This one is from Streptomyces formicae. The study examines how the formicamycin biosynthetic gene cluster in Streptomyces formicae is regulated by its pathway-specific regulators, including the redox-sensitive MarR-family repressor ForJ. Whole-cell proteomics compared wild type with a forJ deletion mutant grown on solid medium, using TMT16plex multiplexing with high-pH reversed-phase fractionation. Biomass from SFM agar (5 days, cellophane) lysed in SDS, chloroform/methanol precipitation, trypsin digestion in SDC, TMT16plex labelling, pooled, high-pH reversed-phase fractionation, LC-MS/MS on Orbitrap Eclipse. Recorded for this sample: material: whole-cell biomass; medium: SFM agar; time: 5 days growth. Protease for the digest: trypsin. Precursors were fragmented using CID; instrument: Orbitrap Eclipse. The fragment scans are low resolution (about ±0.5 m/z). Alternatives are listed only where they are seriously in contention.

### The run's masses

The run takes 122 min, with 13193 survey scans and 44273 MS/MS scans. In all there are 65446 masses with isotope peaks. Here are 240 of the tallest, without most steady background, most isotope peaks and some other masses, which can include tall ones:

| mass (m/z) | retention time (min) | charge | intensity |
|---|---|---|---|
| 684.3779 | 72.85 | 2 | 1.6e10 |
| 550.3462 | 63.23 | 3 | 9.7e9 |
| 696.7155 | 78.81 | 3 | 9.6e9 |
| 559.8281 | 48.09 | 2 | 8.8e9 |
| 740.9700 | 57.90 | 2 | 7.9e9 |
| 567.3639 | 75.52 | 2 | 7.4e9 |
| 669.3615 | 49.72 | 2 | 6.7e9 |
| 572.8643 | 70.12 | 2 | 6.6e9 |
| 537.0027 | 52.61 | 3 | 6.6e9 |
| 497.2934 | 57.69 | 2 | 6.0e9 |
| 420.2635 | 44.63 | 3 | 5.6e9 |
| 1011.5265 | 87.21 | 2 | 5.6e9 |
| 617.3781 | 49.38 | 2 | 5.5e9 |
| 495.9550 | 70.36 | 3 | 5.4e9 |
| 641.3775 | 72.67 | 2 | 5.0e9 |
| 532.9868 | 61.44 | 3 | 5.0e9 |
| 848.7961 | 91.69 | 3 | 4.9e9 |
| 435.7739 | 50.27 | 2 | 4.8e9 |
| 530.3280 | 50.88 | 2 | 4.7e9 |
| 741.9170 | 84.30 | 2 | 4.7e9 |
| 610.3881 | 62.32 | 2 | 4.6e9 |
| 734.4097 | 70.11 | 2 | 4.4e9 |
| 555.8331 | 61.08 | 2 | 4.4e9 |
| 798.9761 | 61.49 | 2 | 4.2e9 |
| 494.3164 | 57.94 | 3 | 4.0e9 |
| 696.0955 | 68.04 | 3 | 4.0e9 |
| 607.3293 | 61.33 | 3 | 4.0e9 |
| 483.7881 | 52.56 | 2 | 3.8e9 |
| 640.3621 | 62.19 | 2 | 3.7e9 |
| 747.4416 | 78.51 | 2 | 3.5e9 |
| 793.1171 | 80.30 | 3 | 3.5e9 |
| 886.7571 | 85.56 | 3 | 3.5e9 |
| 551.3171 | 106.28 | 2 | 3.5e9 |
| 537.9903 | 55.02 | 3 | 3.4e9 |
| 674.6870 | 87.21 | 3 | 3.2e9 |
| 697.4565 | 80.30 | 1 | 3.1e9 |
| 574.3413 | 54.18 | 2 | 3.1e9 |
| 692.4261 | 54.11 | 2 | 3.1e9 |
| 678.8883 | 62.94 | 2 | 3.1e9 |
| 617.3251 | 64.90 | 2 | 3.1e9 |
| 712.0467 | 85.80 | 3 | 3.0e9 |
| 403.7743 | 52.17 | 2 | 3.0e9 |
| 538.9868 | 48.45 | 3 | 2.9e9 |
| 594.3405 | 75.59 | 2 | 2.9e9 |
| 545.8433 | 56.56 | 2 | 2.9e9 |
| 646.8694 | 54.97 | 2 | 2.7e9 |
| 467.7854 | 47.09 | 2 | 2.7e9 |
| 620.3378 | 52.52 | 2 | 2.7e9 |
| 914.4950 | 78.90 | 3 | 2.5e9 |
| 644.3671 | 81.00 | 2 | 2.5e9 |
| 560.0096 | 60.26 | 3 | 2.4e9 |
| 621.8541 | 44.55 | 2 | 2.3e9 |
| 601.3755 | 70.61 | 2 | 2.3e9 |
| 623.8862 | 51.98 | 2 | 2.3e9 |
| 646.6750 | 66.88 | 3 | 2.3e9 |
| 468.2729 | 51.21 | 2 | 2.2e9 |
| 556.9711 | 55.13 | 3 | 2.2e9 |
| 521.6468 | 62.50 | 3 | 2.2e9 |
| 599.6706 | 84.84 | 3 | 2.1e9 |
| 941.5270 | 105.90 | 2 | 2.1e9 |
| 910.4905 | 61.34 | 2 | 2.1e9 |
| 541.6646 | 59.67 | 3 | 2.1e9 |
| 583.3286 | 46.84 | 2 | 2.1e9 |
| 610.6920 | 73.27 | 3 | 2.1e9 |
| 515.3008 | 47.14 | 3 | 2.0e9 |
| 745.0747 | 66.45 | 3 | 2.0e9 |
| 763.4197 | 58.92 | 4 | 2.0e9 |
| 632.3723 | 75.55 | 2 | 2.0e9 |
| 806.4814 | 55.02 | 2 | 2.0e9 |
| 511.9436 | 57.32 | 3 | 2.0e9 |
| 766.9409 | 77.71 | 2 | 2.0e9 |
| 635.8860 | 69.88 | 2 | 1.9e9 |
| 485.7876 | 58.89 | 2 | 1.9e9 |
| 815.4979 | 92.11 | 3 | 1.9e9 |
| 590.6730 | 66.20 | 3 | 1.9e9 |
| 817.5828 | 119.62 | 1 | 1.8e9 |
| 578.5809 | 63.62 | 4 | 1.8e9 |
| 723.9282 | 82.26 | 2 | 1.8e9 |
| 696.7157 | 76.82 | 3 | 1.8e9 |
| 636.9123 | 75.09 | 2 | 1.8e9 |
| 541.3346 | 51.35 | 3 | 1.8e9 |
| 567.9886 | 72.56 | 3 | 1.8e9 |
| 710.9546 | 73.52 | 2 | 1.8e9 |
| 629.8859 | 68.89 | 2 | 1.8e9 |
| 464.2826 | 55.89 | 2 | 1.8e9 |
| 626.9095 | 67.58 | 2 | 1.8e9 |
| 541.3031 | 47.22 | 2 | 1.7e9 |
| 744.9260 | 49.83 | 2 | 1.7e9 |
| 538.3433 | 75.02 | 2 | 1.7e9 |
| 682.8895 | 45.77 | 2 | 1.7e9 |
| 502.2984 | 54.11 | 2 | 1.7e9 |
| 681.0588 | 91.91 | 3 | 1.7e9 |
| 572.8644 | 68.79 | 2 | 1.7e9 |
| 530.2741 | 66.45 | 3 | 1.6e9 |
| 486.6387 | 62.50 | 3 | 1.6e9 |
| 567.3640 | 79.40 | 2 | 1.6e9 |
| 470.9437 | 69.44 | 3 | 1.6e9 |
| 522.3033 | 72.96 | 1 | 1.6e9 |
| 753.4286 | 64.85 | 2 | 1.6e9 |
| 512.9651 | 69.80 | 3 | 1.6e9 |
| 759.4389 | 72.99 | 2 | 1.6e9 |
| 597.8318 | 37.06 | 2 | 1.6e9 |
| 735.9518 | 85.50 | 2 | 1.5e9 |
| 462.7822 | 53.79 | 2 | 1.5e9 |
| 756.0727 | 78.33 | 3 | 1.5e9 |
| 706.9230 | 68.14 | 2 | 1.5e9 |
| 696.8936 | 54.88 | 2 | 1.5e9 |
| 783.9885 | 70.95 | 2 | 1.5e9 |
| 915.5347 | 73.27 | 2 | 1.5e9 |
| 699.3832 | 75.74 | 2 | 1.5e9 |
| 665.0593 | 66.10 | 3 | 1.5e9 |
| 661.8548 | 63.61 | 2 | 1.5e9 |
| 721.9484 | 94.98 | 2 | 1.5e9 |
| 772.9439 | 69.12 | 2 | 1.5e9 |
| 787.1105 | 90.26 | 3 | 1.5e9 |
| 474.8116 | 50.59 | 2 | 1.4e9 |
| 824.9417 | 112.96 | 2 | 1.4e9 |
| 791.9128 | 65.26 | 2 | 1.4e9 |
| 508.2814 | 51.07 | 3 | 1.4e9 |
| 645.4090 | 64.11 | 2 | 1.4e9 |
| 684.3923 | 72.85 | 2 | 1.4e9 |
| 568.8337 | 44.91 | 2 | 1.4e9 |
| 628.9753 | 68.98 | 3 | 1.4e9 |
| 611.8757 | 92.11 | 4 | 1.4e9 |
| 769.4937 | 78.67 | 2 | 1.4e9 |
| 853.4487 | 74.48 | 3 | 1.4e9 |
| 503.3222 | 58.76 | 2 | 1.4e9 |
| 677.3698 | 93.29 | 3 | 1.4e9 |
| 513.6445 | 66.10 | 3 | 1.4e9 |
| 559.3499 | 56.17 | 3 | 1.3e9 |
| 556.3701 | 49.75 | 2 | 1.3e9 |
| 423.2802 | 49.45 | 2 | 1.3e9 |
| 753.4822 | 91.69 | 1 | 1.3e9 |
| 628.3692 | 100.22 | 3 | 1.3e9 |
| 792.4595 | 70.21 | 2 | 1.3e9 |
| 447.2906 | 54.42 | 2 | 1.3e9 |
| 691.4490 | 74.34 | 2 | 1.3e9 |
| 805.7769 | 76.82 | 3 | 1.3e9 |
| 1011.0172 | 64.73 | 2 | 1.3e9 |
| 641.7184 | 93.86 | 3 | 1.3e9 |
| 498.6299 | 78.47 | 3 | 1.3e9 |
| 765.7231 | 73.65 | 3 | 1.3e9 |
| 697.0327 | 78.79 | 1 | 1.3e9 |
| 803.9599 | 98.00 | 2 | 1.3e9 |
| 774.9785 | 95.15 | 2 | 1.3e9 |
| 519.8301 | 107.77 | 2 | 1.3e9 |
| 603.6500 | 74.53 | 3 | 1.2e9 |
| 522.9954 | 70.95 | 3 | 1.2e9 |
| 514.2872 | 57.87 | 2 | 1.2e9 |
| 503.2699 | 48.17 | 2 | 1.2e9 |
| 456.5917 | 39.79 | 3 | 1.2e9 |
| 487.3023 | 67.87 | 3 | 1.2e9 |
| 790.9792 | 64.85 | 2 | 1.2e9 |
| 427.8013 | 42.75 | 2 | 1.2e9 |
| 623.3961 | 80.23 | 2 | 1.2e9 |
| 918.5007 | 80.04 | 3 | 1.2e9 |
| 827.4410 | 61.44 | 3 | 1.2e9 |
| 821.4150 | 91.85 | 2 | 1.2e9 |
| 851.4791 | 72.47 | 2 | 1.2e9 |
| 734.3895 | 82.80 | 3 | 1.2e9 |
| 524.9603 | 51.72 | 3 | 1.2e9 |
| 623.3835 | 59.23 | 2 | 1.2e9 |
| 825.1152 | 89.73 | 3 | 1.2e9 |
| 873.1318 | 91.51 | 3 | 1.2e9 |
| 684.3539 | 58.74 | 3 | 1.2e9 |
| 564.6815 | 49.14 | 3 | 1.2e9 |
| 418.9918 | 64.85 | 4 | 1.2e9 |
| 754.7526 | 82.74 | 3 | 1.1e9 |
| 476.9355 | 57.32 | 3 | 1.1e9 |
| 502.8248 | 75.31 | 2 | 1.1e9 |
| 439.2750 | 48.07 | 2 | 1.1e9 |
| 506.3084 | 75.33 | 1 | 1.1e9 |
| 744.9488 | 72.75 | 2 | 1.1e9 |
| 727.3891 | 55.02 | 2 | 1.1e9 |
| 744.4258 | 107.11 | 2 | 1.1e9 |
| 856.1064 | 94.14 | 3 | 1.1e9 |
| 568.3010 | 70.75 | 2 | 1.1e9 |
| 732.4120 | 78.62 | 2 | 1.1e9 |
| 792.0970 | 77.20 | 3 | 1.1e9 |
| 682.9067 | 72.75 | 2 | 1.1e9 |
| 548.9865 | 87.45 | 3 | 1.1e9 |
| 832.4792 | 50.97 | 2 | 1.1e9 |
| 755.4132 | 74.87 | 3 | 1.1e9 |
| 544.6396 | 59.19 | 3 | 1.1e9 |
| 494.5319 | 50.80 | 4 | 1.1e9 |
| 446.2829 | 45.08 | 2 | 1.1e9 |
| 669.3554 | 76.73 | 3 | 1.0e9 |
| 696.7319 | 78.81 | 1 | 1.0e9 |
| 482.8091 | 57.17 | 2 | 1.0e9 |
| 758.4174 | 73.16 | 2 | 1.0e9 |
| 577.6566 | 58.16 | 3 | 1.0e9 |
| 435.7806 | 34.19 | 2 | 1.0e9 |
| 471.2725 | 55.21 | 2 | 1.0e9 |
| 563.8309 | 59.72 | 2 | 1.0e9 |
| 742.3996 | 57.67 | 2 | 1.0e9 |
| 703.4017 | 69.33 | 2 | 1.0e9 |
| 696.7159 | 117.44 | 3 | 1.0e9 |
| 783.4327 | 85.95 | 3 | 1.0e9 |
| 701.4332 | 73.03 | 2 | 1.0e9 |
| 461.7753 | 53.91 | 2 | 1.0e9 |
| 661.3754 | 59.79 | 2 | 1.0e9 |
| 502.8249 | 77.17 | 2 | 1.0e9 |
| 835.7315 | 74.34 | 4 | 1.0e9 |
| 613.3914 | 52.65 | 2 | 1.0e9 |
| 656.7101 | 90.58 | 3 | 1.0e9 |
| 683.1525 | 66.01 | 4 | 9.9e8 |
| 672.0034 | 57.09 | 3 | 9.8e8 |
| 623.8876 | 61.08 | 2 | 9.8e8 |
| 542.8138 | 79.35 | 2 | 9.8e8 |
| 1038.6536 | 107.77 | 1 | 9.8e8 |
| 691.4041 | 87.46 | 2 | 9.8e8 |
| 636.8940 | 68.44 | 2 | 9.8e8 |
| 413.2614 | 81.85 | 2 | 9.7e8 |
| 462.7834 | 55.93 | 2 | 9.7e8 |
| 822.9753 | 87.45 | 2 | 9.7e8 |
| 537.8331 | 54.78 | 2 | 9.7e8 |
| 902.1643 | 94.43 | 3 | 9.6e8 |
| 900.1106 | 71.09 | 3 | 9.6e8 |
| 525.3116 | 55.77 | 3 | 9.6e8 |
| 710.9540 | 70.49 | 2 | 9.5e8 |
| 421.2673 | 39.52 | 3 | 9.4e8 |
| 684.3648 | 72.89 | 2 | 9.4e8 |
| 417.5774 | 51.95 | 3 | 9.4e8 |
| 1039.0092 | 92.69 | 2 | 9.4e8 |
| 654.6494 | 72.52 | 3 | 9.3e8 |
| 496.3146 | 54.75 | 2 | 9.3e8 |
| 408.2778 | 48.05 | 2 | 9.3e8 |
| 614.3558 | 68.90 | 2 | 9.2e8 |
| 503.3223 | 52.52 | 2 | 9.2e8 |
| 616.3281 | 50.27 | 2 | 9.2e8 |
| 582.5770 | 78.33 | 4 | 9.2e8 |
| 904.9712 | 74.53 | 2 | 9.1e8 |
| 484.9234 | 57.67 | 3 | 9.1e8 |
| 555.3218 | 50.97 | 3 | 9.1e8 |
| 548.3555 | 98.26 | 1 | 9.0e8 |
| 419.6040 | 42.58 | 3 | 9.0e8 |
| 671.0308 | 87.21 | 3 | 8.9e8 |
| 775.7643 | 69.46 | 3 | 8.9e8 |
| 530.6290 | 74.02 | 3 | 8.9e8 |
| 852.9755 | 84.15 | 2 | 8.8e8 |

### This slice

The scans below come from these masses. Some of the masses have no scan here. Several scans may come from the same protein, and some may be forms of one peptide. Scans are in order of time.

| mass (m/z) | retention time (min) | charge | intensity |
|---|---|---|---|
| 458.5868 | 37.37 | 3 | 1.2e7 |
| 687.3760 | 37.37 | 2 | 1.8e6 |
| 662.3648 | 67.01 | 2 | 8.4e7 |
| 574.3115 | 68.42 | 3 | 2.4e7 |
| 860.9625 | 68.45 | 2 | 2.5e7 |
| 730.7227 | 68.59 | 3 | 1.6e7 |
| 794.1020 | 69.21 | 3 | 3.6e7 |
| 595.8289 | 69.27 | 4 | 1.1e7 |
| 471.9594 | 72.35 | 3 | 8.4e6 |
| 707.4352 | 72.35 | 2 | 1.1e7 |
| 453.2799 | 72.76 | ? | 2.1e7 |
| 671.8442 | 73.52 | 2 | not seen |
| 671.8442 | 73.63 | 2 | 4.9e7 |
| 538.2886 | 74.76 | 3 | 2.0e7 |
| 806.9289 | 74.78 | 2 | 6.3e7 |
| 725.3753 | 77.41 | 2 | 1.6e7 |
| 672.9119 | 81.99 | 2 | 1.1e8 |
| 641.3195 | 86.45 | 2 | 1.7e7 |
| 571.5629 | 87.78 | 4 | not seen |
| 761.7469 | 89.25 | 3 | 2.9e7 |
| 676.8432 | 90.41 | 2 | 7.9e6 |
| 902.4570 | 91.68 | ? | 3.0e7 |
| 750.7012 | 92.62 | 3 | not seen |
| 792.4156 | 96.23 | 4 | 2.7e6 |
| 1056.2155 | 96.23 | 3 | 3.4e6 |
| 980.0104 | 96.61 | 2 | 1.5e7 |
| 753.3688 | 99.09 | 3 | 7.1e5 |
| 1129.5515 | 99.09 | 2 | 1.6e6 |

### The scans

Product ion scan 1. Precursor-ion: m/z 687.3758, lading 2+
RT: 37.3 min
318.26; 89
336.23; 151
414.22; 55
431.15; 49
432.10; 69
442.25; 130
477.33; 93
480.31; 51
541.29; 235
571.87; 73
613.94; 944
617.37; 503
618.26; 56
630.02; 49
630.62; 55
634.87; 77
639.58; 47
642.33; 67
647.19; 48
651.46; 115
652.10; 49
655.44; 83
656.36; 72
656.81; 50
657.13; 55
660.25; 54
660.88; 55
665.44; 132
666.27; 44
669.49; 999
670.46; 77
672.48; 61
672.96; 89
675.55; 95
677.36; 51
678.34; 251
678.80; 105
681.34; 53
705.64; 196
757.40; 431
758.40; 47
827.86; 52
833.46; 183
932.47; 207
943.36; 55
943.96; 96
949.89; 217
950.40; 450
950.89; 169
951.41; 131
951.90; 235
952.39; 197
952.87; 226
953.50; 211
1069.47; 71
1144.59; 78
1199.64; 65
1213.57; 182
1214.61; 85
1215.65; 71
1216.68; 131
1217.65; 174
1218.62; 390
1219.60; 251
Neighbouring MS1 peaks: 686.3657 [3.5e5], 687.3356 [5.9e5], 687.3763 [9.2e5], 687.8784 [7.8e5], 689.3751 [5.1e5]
Best match: [TMTpro]-HVTDVTNAGR, probability 0.99
Source protein: Glycerol kinase (glpK, A0A291Q3S2)
Assigned peaks: 414.22 (a1), 442.25 (b1), 541.29 (b2), 617.37 (y6), 618.26 (y6 isotope), 642.33 (b3), 678.34 (precursor-H2O++), 757.40 (b4), 758.40 (b4 isotope), 833.46 (y8), 932.47 (y9), 1199.64 (b9)

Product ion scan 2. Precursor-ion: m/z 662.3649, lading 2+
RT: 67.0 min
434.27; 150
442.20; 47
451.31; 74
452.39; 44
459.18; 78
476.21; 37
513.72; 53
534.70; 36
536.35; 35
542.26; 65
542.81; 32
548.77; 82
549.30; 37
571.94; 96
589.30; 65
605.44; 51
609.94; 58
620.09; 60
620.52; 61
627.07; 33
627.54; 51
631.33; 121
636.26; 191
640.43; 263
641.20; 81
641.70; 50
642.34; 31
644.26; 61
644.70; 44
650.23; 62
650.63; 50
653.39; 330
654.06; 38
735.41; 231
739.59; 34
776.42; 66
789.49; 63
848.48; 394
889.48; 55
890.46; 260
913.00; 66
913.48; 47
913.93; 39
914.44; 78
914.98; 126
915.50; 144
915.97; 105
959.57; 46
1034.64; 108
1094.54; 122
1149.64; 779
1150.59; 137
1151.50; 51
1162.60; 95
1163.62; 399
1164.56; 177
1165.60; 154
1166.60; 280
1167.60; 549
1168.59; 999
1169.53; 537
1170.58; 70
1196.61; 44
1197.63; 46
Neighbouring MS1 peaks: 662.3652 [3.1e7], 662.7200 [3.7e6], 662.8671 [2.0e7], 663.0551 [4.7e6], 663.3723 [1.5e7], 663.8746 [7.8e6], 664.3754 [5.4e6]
Best match: [TMTpro]-ETTVLWDR, probability 0.99
Source protein: Glycerol kinase (glpK, A0A291Q3S2)
Assigned peaks: 434.27 (b1), 459.18 (y3-NH3), 476.21 (y3), 589.30 (y4), 636.26 (b3), 653.39 (precursor-H2O++), 735.41 (b4), 789.49 (y6), 848.48 (b5), 890.46 (y7), 1034.64 (b6), 1149.64 (b7), 1150.59 (b7 isotope)

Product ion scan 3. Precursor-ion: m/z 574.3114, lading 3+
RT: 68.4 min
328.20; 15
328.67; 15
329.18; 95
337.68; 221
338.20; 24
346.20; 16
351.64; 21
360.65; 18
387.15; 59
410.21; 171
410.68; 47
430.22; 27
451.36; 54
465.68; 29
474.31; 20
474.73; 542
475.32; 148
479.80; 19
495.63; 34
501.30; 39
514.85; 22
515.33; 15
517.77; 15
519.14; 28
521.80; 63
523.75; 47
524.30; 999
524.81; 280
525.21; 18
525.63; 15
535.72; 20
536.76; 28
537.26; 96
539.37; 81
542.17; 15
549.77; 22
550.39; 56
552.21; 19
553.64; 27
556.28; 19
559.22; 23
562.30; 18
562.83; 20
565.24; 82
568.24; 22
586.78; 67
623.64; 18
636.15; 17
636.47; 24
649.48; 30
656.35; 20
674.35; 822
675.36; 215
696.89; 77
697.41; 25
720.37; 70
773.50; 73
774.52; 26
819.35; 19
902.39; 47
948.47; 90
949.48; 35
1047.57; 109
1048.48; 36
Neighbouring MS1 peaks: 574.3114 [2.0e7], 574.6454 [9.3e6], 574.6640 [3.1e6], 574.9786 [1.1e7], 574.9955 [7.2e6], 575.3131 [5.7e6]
Best match: [TMTpro]-DAGTAVEVPFTPGR, probability 0.99
Source protein: Catalase-peroxidase (katG, A0A291Q0V3)
Assigned peaks: 329.18 (y3), 337.68 (y6++), 387.15 (y7++), 410.21 (b6++), 430.22 (y4), 474.73 (b7++), 501.30 (y9++), 524.30 (b8++), 537.26 (y10++), 649.48 (b4), 656.35 (y6-H2O), 674.35 (y6), 675.36 (y6 isotope), 696.89 (b11++), 720.37 (b5), 773.50 (y7), 774.52 (y7 isotope), 902.39 (y8), 948.47 (b7), 949.48 (b7 isotope), 1047.57 (b8), 1048.48 (b8 isotope)

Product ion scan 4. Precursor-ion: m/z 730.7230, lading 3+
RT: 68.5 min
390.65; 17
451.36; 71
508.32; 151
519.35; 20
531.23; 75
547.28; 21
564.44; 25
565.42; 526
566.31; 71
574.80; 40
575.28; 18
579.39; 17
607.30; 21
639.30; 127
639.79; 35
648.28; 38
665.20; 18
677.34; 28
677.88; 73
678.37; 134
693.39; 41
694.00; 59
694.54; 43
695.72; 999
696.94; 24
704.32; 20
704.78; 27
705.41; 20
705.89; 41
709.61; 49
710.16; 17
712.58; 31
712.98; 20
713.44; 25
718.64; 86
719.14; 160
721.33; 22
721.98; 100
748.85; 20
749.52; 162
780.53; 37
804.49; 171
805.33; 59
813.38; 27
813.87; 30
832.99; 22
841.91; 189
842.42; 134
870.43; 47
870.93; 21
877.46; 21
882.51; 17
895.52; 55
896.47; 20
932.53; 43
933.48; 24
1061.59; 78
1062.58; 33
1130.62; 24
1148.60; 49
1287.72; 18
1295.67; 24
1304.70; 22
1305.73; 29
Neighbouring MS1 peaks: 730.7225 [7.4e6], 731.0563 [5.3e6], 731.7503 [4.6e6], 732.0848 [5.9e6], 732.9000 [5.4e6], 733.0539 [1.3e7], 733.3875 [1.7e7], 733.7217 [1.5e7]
Best match: [TMTpro]-TLEGVQESFN[Deamidated]SQGGK[TMTpro], probability 0.98
Source protein: Catalase-peroxidase (katG, A0A291Q0V3)
Assigned peaks: 451.36 (y1), 508.32 (y2), 519.35 (b2), 565.42 (y3), 566.31 (y3 isotope), 574.80 (b8++), 639.30 (b9-H2O++), 693.39 (y4), 694.00 (y10++), 705.41 (b4), 705.89 (b10++), 749.52 (b11++), 780.53 (y5), 804.49 (b5), 805.33 (b5 isotope), 813.38 (b12++), 841.91 (b13++), 870.43 (b14++), 877.46 (y6-H2O), 895.52 (y6), 896.47 (y6 isotope), 932.53 (b6), 933.48 (b6 isotope), 1061.59 (b7), 1062.58 (b7 isotope), 1130.62 (b8-H2O), 1148.60 (b8), 1295.67 (b9)

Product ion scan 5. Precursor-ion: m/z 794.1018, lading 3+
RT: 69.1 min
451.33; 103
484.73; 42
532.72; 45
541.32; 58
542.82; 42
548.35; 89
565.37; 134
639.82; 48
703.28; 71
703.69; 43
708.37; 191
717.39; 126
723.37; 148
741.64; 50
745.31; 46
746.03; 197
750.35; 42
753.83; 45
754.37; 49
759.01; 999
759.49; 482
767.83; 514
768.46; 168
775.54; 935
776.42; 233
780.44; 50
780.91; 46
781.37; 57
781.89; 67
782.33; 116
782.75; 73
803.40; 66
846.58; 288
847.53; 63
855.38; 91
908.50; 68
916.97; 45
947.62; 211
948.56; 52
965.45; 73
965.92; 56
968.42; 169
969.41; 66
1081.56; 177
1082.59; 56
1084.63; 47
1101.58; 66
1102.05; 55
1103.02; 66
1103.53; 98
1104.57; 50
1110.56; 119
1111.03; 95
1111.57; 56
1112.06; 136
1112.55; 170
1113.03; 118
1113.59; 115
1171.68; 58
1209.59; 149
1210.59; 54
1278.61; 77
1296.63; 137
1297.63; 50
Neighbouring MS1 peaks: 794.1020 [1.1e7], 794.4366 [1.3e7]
Best match: [TMTpro]-GADC[Carbamidomethyl]FLIQSHTAPINK[TMTpro], probability 0.99
Source protein: Ribose-phosphate pyrophosphokinase (prs, A0A291QA31)
Assigned peaks: 451.33 (y1), 542.82 (y7++), 548.35 (b3), 565.37 (y2), 639.82 (b9-H2O++), 708.37 (b4), 717.39 (b10++), 759.01 (b11-H2O++), 767.83 (b11++), 775.54 (y4), 776.42 (y4 isotope), 803.40 (b12++), 846.58 (y5), 847.53 (y5 isotope), 855.38 (b5), 916.97 (y13++), 947.62 (y6), 948.56 (y6 isotope), 968.42 (b6), 969.41 (b6 isotope), 1081.56 (b7), 1082.59 (b7 isotope), 1084.63 (y7), 1171.68 (y8), 1209.59 (b8), 1210.59 (b8 isotope), 1278.61 (b9-H2O), 1296.63 (b9), 1297.63 (b9 isotope)

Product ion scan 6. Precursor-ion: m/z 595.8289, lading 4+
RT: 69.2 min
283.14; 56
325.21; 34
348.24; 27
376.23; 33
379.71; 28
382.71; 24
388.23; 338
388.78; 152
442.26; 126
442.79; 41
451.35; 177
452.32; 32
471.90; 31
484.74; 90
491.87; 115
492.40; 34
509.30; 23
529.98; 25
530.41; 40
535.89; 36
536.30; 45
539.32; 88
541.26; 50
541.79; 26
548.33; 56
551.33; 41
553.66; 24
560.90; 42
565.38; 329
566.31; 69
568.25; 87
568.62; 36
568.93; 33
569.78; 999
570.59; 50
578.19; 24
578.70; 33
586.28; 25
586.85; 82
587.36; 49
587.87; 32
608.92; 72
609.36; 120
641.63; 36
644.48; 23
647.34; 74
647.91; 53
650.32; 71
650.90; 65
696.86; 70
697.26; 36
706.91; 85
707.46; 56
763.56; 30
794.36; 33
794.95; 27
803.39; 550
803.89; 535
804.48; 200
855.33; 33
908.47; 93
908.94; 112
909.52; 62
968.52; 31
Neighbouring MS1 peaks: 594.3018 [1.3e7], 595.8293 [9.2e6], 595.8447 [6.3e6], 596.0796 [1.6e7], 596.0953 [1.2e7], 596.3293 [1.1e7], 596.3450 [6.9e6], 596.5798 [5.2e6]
Same neutral mass as scan 5, at another charge and at about the same time. The peaks in common include that scan's b5, b6, b12++, y1 and y2.
Best match: [TMTpro]-GADC[Carbamidomethyl]FLIQSHTAPINK[TMTpro], probability 0.99
Source protein: Ribose-phosphate pyrophosphokinase (prs, A0A291QA31)
Assigned peaks: 388.23 (y4++), 451.35 (y1), 452.32 (y1 isotope), 484.74 (b6++), 565.38 (y2), 566.31 (y2 isotope), 706.91 (y10++), 763.56 (y11++), 803.39 (b12++), 855.33 (b5), 908.94 (b14++), 968.52 (b6)

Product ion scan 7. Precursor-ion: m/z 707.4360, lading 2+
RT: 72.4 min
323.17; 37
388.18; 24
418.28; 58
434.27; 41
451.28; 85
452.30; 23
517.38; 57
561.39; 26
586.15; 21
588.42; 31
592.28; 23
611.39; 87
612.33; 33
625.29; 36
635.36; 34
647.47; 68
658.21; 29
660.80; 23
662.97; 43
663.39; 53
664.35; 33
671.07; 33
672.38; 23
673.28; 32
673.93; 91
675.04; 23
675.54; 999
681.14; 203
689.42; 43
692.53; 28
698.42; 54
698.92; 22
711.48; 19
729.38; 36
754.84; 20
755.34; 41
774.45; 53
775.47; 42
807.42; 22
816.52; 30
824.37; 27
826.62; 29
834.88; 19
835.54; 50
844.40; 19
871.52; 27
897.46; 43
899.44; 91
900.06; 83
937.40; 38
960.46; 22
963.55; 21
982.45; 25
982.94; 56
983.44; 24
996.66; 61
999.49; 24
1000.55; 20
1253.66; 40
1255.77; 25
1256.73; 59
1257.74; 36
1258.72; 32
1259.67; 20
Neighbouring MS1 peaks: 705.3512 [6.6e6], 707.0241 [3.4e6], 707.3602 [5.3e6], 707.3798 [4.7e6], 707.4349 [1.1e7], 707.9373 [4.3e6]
Best match: [TMTpro]-LVADLM[Oxidation]K[TMTpro], probability 0.85; alternatively something else, probability 0.15
Source protein: Ribose-phosphate pyrophosphokinase (prs, A0A291QA31)
Assigned peaks: 418.28 (b1), 434.27 (y1-NH3), 451.28 (y1), 452.30 (y1 isotope), 517.38 (b2), 588.42 (b3), 698.42 (precursor-H2O++), 711.48 (y3), 816.52 (b5), 897.46 (y5), 963.55 (b6), 996.66 (y6)

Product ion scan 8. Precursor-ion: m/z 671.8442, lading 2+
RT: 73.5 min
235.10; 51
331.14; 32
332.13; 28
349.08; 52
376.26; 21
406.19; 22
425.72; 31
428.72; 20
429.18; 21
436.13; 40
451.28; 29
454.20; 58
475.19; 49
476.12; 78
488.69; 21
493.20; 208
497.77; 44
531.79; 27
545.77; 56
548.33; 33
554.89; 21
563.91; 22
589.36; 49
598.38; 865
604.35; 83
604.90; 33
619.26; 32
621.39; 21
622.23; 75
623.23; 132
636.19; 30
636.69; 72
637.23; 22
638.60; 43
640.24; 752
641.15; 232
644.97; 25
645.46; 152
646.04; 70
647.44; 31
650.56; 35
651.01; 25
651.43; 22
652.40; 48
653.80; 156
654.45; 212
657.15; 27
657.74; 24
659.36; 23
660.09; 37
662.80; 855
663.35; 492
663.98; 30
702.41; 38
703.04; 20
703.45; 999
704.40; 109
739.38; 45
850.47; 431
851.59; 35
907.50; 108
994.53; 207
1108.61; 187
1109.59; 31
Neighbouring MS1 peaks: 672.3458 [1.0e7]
Best match: [TMTpro]-ADLVFGSNSE, probability 0.99
Source protein: Catalase-peroxidase (katG, A0A291Q0V3)
Assigned peaks: 235.10 (y2), 331.14 (y3-H2O), 349.08 (y3), 376.26 (b1), 436.13 (y4), 475.19 (y5-H2O), 476.12 (y5-NH3), 493.20 (y5), 604.35 (b3), 622.23 (y6-H2O), 623.23 (y6-NH3), 640.24 (y6), 641.15 (y6 isotope), 662.80 (precursor-H2O++), 703.45 (b4), 704.40 (b4 isotope), 739.38 (y7), 850.47 (b5), 851.59 (b5 isotope), 907.50 (b6), 994.53 (b7), 1108.61 (b8), 1109.59 (b8 isotope)

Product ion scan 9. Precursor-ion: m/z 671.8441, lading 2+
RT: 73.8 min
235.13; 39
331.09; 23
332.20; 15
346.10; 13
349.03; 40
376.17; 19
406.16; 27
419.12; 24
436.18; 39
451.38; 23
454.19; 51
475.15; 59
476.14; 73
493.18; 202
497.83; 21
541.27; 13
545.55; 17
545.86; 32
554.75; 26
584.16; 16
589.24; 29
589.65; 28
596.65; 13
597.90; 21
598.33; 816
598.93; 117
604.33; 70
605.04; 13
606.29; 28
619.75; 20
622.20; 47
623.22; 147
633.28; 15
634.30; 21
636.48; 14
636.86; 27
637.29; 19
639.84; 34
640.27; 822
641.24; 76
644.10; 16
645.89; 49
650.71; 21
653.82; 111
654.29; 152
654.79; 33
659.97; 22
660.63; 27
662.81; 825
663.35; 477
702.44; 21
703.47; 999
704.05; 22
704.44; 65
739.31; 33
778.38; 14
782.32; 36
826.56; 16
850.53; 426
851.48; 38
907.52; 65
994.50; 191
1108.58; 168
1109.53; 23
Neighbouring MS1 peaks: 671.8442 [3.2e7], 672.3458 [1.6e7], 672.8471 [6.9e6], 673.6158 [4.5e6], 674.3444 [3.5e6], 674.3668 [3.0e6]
Same precursor as scan 8 and at about the same time. The peaks in common include that scan's b7, b8, y2, y3, y4, y5, y6 and y7.
Best match: [TMTpro]-ADLVFGSNSE, probability 0.99
Source protein: Catalase-peroxidase (katG, A0A291Q0V3)
Assigned peaks: 235.13 (y2), 331.09 (y3-H2O), 349.03 (y3), 419.12 (y4-NH3), 436.18 (y4), 475.15 (y5-H2O), 476.14 (y5-NH3), 493.18 (y5), 604.33 (b3), 622.20 (y6-H2O), 623.22 (y6-NH3), 640.27 (y6), 641.24 (y6 isotope), 662.81 (precursor-H2O++), 703.47 (b4), 739.31 (y7), 850.53 (b5), 851.48 (b5 isotope), 907.52 (b6), 994.50 (b7), 1108.58 (b8), 1109.53 (b8 isotope)

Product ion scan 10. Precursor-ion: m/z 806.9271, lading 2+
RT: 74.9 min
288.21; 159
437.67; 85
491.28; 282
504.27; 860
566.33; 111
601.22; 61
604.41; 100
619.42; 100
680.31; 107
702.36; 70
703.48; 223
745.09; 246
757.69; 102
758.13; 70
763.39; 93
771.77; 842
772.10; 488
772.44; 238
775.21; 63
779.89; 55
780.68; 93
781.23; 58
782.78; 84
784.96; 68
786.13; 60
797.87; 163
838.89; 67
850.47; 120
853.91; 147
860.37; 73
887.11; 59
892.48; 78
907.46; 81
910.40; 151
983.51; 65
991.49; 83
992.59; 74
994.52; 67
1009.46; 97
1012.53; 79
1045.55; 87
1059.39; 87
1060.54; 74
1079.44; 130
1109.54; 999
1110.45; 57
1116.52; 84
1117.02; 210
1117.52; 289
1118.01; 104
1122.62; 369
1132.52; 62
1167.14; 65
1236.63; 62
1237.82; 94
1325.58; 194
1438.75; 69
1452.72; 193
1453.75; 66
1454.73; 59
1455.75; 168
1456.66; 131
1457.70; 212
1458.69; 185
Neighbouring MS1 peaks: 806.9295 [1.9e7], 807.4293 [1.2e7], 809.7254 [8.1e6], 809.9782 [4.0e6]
Compared with scan 8, the neutral mass is about 270.17 Da heavier. Shared peaks include scan 8's b3, b4, b5, b6 and b7. Moved by the same mass: that scan's y5 to 763.39 (y7 here), y6 to 910.40 (y8 here), y7 to 1009.46 (y9 here).
Best match: [TMTpro]-ADLVFGSN[Deamidated]SELR, probability 0.99
Source protein: Catalase-peroxidase (katG, A0A291Q0V3)
Assigned peaks: 288.21 (y2), 491.28 (b2), 504.27 (y4), 601.22 (y5-H2O), 604.41 (b3), 619.42 (y5 or y11++), 703.48 (b4), 763.39 (y7), 797.87 (precursor-H2O++), 850.47 (b5), 892.48 (y8-H2O), 907.46 (b6), 910.40 (y8), 991.49 (y9-H2O), 994.52 (b7), 1009.46 (y9), 1109.54 (b8), 1110.45 (b8 isotope), 1122.62 (y10), 1325.58 (b10), 1438.75 (b11)

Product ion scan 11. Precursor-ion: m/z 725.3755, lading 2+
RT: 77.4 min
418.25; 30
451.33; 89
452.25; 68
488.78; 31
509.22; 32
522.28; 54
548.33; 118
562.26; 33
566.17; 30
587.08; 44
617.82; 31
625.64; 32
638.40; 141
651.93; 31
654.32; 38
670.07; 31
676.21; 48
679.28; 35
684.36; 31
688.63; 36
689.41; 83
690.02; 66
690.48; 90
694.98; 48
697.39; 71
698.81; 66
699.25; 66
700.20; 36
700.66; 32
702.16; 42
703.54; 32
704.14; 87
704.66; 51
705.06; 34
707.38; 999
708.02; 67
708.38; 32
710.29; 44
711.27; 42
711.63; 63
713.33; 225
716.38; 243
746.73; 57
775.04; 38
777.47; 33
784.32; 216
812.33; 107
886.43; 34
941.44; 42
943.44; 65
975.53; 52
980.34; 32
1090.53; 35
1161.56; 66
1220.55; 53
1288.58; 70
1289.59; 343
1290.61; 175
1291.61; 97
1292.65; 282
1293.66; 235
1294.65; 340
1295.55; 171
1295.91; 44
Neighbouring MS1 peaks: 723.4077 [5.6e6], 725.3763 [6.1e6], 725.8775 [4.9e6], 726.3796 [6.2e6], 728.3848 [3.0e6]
Best match: [TMTpro]-GFETFGFAGGR, probability 0.90
Source protein: Catalase-peroxidase (katG, A0A291Q0V3)
Assigned peaks: 509.22 (b2), 638.40 (b3), 716.38 (precursor-H2O++), 812.33 (y8), 886.43 (b5), 941.44 (y9), 943.44 (b6), 1090.53 (b7), 1161.56 (b8)

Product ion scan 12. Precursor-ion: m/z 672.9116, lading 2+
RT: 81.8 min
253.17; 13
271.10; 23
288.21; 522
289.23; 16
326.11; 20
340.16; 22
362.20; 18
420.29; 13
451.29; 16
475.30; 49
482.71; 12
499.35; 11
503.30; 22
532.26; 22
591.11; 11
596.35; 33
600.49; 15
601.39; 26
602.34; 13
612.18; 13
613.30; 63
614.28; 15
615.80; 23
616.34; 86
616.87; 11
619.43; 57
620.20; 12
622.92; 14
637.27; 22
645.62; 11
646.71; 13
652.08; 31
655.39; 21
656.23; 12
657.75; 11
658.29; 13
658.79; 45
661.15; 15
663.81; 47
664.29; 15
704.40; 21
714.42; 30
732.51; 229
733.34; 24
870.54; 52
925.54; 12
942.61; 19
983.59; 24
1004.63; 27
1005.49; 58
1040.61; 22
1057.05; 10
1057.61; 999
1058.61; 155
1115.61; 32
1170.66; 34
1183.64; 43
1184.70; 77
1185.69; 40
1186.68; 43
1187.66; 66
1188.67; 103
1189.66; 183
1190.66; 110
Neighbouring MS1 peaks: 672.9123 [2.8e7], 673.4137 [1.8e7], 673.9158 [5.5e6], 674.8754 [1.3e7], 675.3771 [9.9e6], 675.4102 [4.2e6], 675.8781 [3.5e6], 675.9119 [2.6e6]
Best match: [TMTpro]-GLGSIPLDLR, probability 0.99
Source protein: Putative secreted protein (KY5_7005c, A0A291QKN4)
Assigned peaks: 271.10 (y2-NH3), 288.21 (y2), 475.30 (b2), 532.26 (b3), 596.35 (y5-NH3), 601.39 (b4-H2O), 602.34 (b4-H2O isotope), 613.30 (y5), 614.28 (y5 isotope), 619.43 (b4), 714.42 (b5-H2O), 732.51 (b5), 733.34 (b5 isotope), 870.54 (y8), 942.61 (b7), 983.59 (y9), 1040.61 (b8-NH3), 1057.61 (b8), 1058.61 (b8 isotope), 1170.66 (b9)

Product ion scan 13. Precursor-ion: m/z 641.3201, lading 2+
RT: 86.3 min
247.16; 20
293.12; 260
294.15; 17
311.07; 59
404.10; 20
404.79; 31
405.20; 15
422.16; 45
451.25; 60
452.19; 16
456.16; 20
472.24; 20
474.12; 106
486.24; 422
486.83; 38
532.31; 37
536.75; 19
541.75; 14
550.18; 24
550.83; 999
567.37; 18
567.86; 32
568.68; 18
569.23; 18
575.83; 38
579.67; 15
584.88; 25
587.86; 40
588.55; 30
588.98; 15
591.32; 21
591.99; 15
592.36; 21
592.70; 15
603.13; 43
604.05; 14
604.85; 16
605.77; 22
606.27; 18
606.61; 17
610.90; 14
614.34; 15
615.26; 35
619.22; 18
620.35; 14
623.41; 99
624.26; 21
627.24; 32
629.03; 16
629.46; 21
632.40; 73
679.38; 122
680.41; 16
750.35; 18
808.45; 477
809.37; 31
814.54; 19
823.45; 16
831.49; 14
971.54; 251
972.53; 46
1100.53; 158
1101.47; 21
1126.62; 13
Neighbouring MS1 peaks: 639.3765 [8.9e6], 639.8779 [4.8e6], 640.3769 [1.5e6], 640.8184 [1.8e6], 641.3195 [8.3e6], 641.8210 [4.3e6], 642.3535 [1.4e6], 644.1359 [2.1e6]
Best match: [TMTpro]-NLFEYEY, probability 0.99
Source protein: Catalase-peroxidase (katG, A0A291Q0V3)
Assigned peaks: 293.12 (y2-H2O), 311.07 (y2), 456.16 (y3-H2O), 474.12 (y3), 532.31 (b2), 603.13 (y4), 604.05 (y4 isotope), 632.40 (precursor-H2O++), 679.38 (b3), 680.41 (b3 isotope), 808.45 (b4), 809.37 (b4 isotope), 971.54 (b5), 972.53 (b5 isotope), 1100.53 (b6), 1101.47 (b6 isotope)

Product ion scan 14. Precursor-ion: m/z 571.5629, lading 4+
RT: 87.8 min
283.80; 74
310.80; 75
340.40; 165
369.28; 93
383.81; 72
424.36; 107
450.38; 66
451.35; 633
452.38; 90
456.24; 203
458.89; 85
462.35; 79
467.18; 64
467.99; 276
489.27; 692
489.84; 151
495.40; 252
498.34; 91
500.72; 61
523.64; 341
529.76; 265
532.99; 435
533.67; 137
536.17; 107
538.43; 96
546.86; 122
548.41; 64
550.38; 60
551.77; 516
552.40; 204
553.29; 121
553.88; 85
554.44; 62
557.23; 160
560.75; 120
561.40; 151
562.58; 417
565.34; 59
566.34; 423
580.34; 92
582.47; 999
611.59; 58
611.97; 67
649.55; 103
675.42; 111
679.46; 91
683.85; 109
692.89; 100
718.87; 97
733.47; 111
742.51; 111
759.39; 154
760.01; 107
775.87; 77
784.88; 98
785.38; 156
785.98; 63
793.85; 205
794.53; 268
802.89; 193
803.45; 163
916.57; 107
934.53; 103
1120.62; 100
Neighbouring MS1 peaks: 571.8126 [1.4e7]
Best match: [TMTpro]-FAPLNSWPDNASLDK[TMTpro], probability 0.99
Source protein: Catalase-peroxidase (katG, A0A291Q0V3)
Assigned peaks: 283.80 (y2++), 310.80 (b3++), 340.40 (y3++), 383.81 (y4++), 424.36 (a1 or b5++), 451.35 (y1), 495.40 (a2), 523.64 (b2), 533.67 (y7++), 548.41 (y2-H2O), 551.77 (b7-H2O++), 560.75 (b7++), 566.34 (y2), 582.47 (y8++), 675.42 (y9++), 679.46 (y3), 718.87 (y10++), 733.47 (b4), 759.39 (b11++), 775.87 (y11++), 802.89 (b12++), 916.57 (y14++ or b6-H2O), 934.53 (b6), 1120.62 (b7)

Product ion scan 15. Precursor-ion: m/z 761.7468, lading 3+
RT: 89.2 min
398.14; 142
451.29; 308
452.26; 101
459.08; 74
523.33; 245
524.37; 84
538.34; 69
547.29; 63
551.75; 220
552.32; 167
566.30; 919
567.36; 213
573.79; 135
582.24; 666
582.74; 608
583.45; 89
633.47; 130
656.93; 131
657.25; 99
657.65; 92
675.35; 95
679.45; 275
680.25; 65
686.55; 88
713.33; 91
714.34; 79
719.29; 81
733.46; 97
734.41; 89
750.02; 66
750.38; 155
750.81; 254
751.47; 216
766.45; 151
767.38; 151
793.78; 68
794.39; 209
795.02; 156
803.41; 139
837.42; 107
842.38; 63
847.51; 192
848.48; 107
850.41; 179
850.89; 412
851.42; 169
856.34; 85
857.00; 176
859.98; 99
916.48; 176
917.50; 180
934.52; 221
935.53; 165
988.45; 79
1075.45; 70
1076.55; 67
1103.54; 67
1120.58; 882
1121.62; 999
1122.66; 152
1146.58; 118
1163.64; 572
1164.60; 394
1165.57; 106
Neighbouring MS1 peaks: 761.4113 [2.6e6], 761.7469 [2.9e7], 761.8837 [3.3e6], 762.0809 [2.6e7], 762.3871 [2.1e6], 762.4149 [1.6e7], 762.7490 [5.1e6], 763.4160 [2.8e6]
The same neutral mass as scan 14, in a different charge state. The peaks in common include that scan's b4, b6, b7, y1, y2, y3, y8++ and y9++.
Best match: [TMTpro]-FAPLNSWPDNASLDK[TMTpro], probability 0.99
Source protein: Catalase-peroxidase (katG, A0A291Q0V3)
Assigned peaks: 451.29 (y1), 523.33 (b2), 524.37 (b2 isotope), 551.75 (b7-H2O++), 566.30 (y2), 567.36 (y2 isotope), 582.24 (y8++), 675.35 (y9++), 679.45 (y3), 733.46 (b4), 750.38 (b11-H2O++), 766.45 (y4), 803.41 (b12++), 837.42 (y5), 847.51 (b5), 848.48 (b5 isotope), 850.41 (b13-H2O++), 916.48 (y14++ or b6-H2O), 934.52 (b6), 935.53 (b6 isotope), 1103.54 (b7-NH3), 1120.58 (b7), 1146.58 (y8-NH3), 1163.64 (y8), 1164.60 (y8 isotope)

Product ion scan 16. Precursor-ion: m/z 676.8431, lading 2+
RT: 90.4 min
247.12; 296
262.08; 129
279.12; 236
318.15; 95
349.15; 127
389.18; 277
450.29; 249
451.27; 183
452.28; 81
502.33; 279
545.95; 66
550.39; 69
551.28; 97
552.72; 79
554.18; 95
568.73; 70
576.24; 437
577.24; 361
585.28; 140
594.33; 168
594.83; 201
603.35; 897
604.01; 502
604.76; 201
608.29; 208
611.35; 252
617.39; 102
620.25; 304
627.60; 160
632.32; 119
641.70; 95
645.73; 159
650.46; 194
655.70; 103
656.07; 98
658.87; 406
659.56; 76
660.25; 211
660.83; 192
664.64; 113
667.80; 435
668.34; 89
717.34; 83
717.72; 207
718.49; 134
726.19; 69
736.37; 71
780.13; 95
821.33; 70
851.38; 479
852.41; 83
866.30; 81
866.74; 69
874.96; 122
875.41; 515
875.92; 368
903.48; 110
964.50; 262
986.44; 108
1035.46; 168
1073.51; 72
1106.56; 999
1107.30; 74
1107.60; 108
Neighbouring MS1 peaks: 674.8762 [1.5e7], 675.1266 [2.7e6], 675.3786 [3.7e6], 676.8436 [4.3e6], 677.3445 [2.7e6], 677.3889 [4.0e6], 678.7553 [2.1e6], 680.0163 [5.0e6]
Best match: FVAAIDQGTTSSR, probability 0.99
Source protein: Glycerol kinase (glpK, A0A291Q3S2)
Assigned peaks: 247.12 (b2), 262.08 (y2), 318.15 (b3), 349.15 (y3), 389.18 (b4), 450.29 (y4), 502.33 (b5), 551.28 (y5), 603.35 (y12++), 608.29 (y6), 617.39 (b6), 667.80 (precursor-H2O++), 736.37 (y7), 851.38 (y8), 852.41 (y8 isotope), 903.48 (b9), 964.50 (y9), 986.44 (b10-H2O), 1035.46 (y10), 1073.51 (b11-H2O), 1106.56 (y11)

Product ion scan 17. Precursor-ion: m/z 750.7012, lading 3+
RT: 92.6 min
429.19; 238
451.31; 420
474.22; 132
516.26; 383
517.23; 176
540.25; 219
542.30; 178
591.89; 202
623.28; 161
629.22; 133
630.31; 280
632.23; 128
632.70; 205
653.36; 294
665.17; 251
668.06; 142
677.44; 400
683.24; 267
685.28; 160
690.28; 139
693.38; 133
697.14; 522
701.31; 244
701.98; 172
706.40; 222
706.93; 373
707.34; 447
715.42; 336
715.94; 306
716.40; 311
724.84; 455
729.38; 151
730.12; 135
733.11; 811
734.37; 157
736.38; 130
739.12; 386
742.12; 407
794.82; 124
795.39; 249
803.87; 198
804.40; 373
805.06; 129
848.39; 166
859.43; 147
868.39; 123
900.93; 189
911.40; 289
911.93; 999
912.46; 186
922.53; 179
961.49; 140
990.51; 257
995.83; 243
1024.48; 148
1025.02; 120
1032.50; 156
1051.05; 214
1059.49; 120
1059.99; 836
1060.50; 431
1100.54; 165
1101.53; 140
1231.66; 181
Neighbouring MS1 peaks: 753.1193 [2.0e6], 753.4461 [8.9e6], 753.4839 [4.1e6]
Best match: [TMTpro]-NLFEYEYELTQSPAGAN, probability 0.60; alternatively something else, probability 0.40
Source protein: Catalase-peroxidase (katG, A0A291Q0V3), if the peptide is right
Assigned peaks: 429.19 (y5), 516.26 (y6), 517.23 (y6 isotope), 697.14 (b8++), 803.87 (b10++), 911.93 (b12++), 995.83 (b14++), 1059.99 (b16++), 1100.54 (b6), 1101.53 (b6 isotope)

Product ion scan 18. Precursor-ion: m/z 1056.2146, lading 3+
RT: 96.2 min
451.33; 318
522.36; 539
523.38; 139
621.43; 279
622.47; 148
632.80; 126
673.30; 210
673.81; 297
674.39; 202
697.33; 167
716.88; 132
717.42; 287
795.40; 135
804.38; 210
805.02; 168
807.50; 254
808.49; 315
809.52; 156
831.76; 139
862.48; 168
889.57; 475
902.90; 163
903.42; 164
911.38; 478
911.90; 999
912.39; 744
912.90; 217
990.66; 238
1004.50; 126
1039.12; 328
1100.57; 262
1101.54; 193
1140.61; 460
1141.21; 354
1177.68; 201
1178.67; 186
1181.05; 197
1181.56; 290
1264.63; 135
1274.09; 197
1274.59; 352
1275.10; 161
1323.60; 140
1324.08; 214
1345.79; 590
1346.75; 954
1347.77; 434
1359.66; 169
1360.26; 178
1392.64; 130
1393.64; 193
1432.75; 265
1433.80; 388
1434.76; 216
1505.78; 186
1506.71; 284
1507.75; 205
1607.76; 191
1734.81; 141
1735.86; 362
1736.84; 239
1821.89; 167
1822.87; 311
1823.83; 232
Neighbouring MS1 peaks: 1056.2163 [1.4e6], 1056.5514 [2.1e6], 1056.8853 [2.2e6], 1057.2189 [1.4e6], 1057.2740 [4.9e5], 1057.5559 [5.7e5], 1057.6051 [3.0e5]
Best match: [TMTpro]-NLFEYEYELTQSPAGANQWVAK[TMTpro], probability 0.99
Source protein: Catalase-peroxidase (katG, A0A291Q0V3)
Assigned peaks: 451.33 (y1), 522.36 (y2), 523.38 (y2 isotope), 621.43 (y3), 622.47 (y3 isotope), 673.30 (y10++), 716.88 (y11++), 807.50 (y4), 808.49 (b4), 809.52 (b4 isotope), 831.76 (y13++), 911.90 (b12++), 1100.57 (b6), 1101.54 (b6 isotope), 1177.68 (y8), 1178.67 (y8 isotope), 1181.05 (b18++), 1264.63 (b19-H2O++), 1274.09 (b19++), 1323.60 (b20++), 1345.79 (y10), 1392.64 (b8), 1432.75 (y11), 1505.78 (b9), 1734.81 (b11), 1821.89 (b12)

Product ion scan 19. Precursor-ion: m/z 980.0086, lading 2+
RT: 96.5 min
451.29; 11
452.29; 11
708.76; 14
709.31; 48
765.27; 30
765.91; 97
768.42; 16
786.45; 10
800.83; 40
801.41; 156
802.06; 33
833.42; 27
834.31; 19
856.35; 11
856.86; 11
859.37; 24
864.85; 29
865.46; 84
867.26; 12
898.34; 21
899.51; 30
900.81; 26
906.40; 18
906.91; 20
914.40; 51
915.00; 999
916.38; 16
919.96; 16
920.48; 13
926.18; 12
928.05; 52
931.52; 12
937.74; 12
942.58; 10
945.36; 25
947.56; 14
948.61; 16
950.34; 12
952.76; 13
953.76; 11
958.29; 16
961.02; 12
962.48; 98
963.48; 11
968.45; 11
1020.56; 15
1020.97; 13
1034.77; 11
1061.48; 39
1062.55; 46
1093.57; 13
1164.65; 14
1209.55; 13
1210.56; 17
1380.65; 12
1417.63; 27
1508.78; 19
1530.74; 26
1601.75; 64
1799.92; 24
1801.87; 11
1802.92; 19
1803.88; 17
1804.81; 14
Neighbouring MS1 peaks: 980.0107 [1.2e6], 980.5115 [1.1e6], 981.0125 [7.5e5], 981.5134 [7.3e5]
Best match: [TMTpro]-NWEVNNPEELAQVL, probability 0.75; alternatively something else, probability 0.25
Source protein: Catalase-peroxidase (katG, A0A291Q0V3), if the peptide is right
Assigned peaks: 801.41 (y7), 833.42 (b4), 898.34 (y8), 1061.48 (b6), 1799.92 (a13)

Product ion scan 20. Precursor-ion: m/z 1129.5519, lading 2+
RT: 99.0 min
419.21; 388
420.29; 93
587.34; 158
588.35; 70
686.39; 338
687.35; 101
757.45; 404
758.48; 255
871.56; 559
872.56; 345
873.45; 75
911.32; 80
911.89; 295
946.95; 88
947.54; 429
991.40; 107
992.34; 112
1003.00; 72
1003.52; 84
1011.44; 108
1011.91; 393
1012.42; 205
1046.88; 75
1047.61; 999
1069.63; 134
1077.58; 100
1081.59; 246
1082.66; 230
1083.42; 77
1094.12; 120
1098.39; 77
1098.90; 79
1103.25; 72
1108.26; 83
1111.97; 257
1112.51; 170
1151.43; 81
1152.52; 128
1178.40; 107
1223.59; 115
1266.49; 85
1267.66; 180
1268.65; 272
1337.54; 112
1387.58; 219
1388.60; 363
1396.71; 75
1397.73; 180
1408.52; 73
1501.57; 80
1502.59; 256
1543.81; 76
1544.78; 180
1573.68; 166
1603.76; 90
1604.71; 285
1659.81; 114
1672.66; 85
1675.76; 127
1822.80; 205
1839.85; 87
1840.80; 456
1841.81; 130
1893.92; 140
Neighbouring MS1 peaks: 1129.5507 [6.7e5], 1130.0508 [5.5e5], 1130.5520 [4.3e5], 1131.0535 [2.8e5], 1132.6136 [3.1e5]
Best match: [TMTpro]-NPAVANPLGEEFDYAEAF, probability 0.99
Source protein: Catalase-peroxidase (katG, A0A291Q0V3)
Assigned peaks: 419.21 (b1), 420.29 (b1 isotope), 587.34 (b3), 588.35 (b3 isotope), 686.39 (b4), 687.35 (b4 isotope), 757.45 (b5), 758.48 (b5 isotope), 871.56 (b6), 872.56 (b6 isotope), 991.40 (y8), 1081.59 (b8), 1267.66 (b10), 1387.58 (y12), 1396.71 (b11), 1501.57 (y13), 1543.81 (b12), 1822.80 (y17-NH3), 1839.85 (y17)

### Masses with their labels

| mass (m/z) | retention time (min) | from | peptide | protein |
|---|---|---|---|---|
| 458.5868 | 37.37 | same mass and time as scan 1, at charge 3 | [TMTpro]-HVTDVTNAGR | glpK |
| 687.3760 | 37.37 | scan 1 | [TMTpro]-HVTDVTNAGR | glpK |
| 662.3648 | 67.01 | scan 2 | [TMTpro]-ETTVLWDR | glpK |
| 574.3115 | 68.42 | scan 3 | [TMTpro]-DAGTAVEVPFTPGR | katG |
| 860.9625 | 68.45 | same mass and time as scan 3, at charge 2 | [TMTpro]-DAGTAVEVPFTPGR | katG |
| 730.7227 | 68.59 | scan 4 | [TMTpro]-TLEGVQESFN[Deamidated]SQGGK[TMTpro] | katG |
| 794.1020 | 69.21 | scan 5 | [TMTpro]-GADC[Carbamidomethyl]FLIQSHTAPINK[TMTpro] | prs |
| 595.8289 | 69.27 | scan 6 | [TMTpro]-GADC[Carbamidomethyl]FLIQSHTAPINK[TMTpro] | prs |
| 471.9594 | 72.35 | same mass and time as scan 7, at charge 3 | [TMTpro]-LVADLM[Oxidation]K[TMTpro] | prs |
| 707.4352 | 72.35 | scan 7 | [TMTpro]-LVADLM[Oxidation]K[TMTpro] | prs |
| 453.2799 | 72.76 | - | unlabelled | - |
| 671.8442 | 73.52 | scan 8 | [TMTpro]-ADLVFGSNSE | katG |
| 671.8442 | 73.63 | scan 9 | [TMTpro]-ADLVFGSNSE | katG |
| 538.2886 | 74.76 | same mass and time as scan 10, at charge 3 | [TMTpro]-ADLVFGSN[Deamidated]SELR | katG |
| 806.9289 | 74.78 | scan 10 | [TMTpro]-ADLVFGSN[Deamidated]SELR | katG |
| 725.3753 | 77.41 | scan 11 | [TMTpro]-GFETFGFAGGR | katG |
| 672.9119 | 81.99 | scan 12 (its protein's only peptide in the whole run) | [TMTpro]-GLGSIPLDLR | Putative secreted protein (A0A291QKN4) (rests on one peptide) |
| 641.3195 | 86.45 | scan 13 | [TMTpro]-NLFEYEY | katG |
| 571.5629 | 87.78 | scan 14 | [TMTpro]-FAPLNSWPDNASLDK[TMTpro] | katG |
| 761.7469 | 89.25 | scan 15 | [TMTpro]-FAPLNSWPDNASLDK[TMTpro] | katG |
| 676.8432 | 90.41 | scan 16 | FVAAIDQGTTSSR | glpK |
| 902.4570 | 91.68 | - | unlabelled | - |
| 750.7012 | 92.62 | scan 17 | [TMTpro]-NLFEYEYELTQSPAGAN (uncertain) | katG, if the peptide is right |
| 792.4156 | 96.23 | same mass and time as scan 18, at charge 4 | [TMTpro]-NLFEYEYELTQSPAGANQWVAK[TMTpro] | katG |
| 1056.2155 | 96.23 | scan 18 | [TMTpro]-NLFEYEYELTQSPAGANQWVAK[TMTpro] | katG |
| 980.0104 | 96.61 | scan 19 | [TMTpro]-NWEVNNPEELAQVL (uncertain) | katG, if the peptide is right |
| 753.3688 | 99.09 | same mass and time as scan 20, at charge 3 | [TMTpro]-NPAVANPLGEEFDYAEAF | katG |
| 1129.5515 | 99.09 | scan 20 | [TMTpro]-NPAVANPLGEEFDYAEAF | katG |

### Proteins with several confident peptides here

- Scans 1, 2 and 16: 3 peptides of Glycerol kinase (glpK, A0A291Q3S2). These scans cover residues 8-20, 87-94 and 185-194 of its 506 residues.
- Scans 3, 4, 8, 9, 10, 11, 13, 14, 15, 18 and 20: 9 peptides of Catalase-peroxidase (katG, A0A291Q0V3). These scans cover residues 52-69, 130-144, 178-188, 337-358, 520-534, 556-569 and 693-704 of its 739 residues. Scans 17 and 19 may belong here too.
- Scans 5, 6 and 7: 2 peptides of Ribose-phosphate pyrophosphokinase (prs, A0A291QA31). These scans cover residues 58-73 and 119-125 of its 324 residues.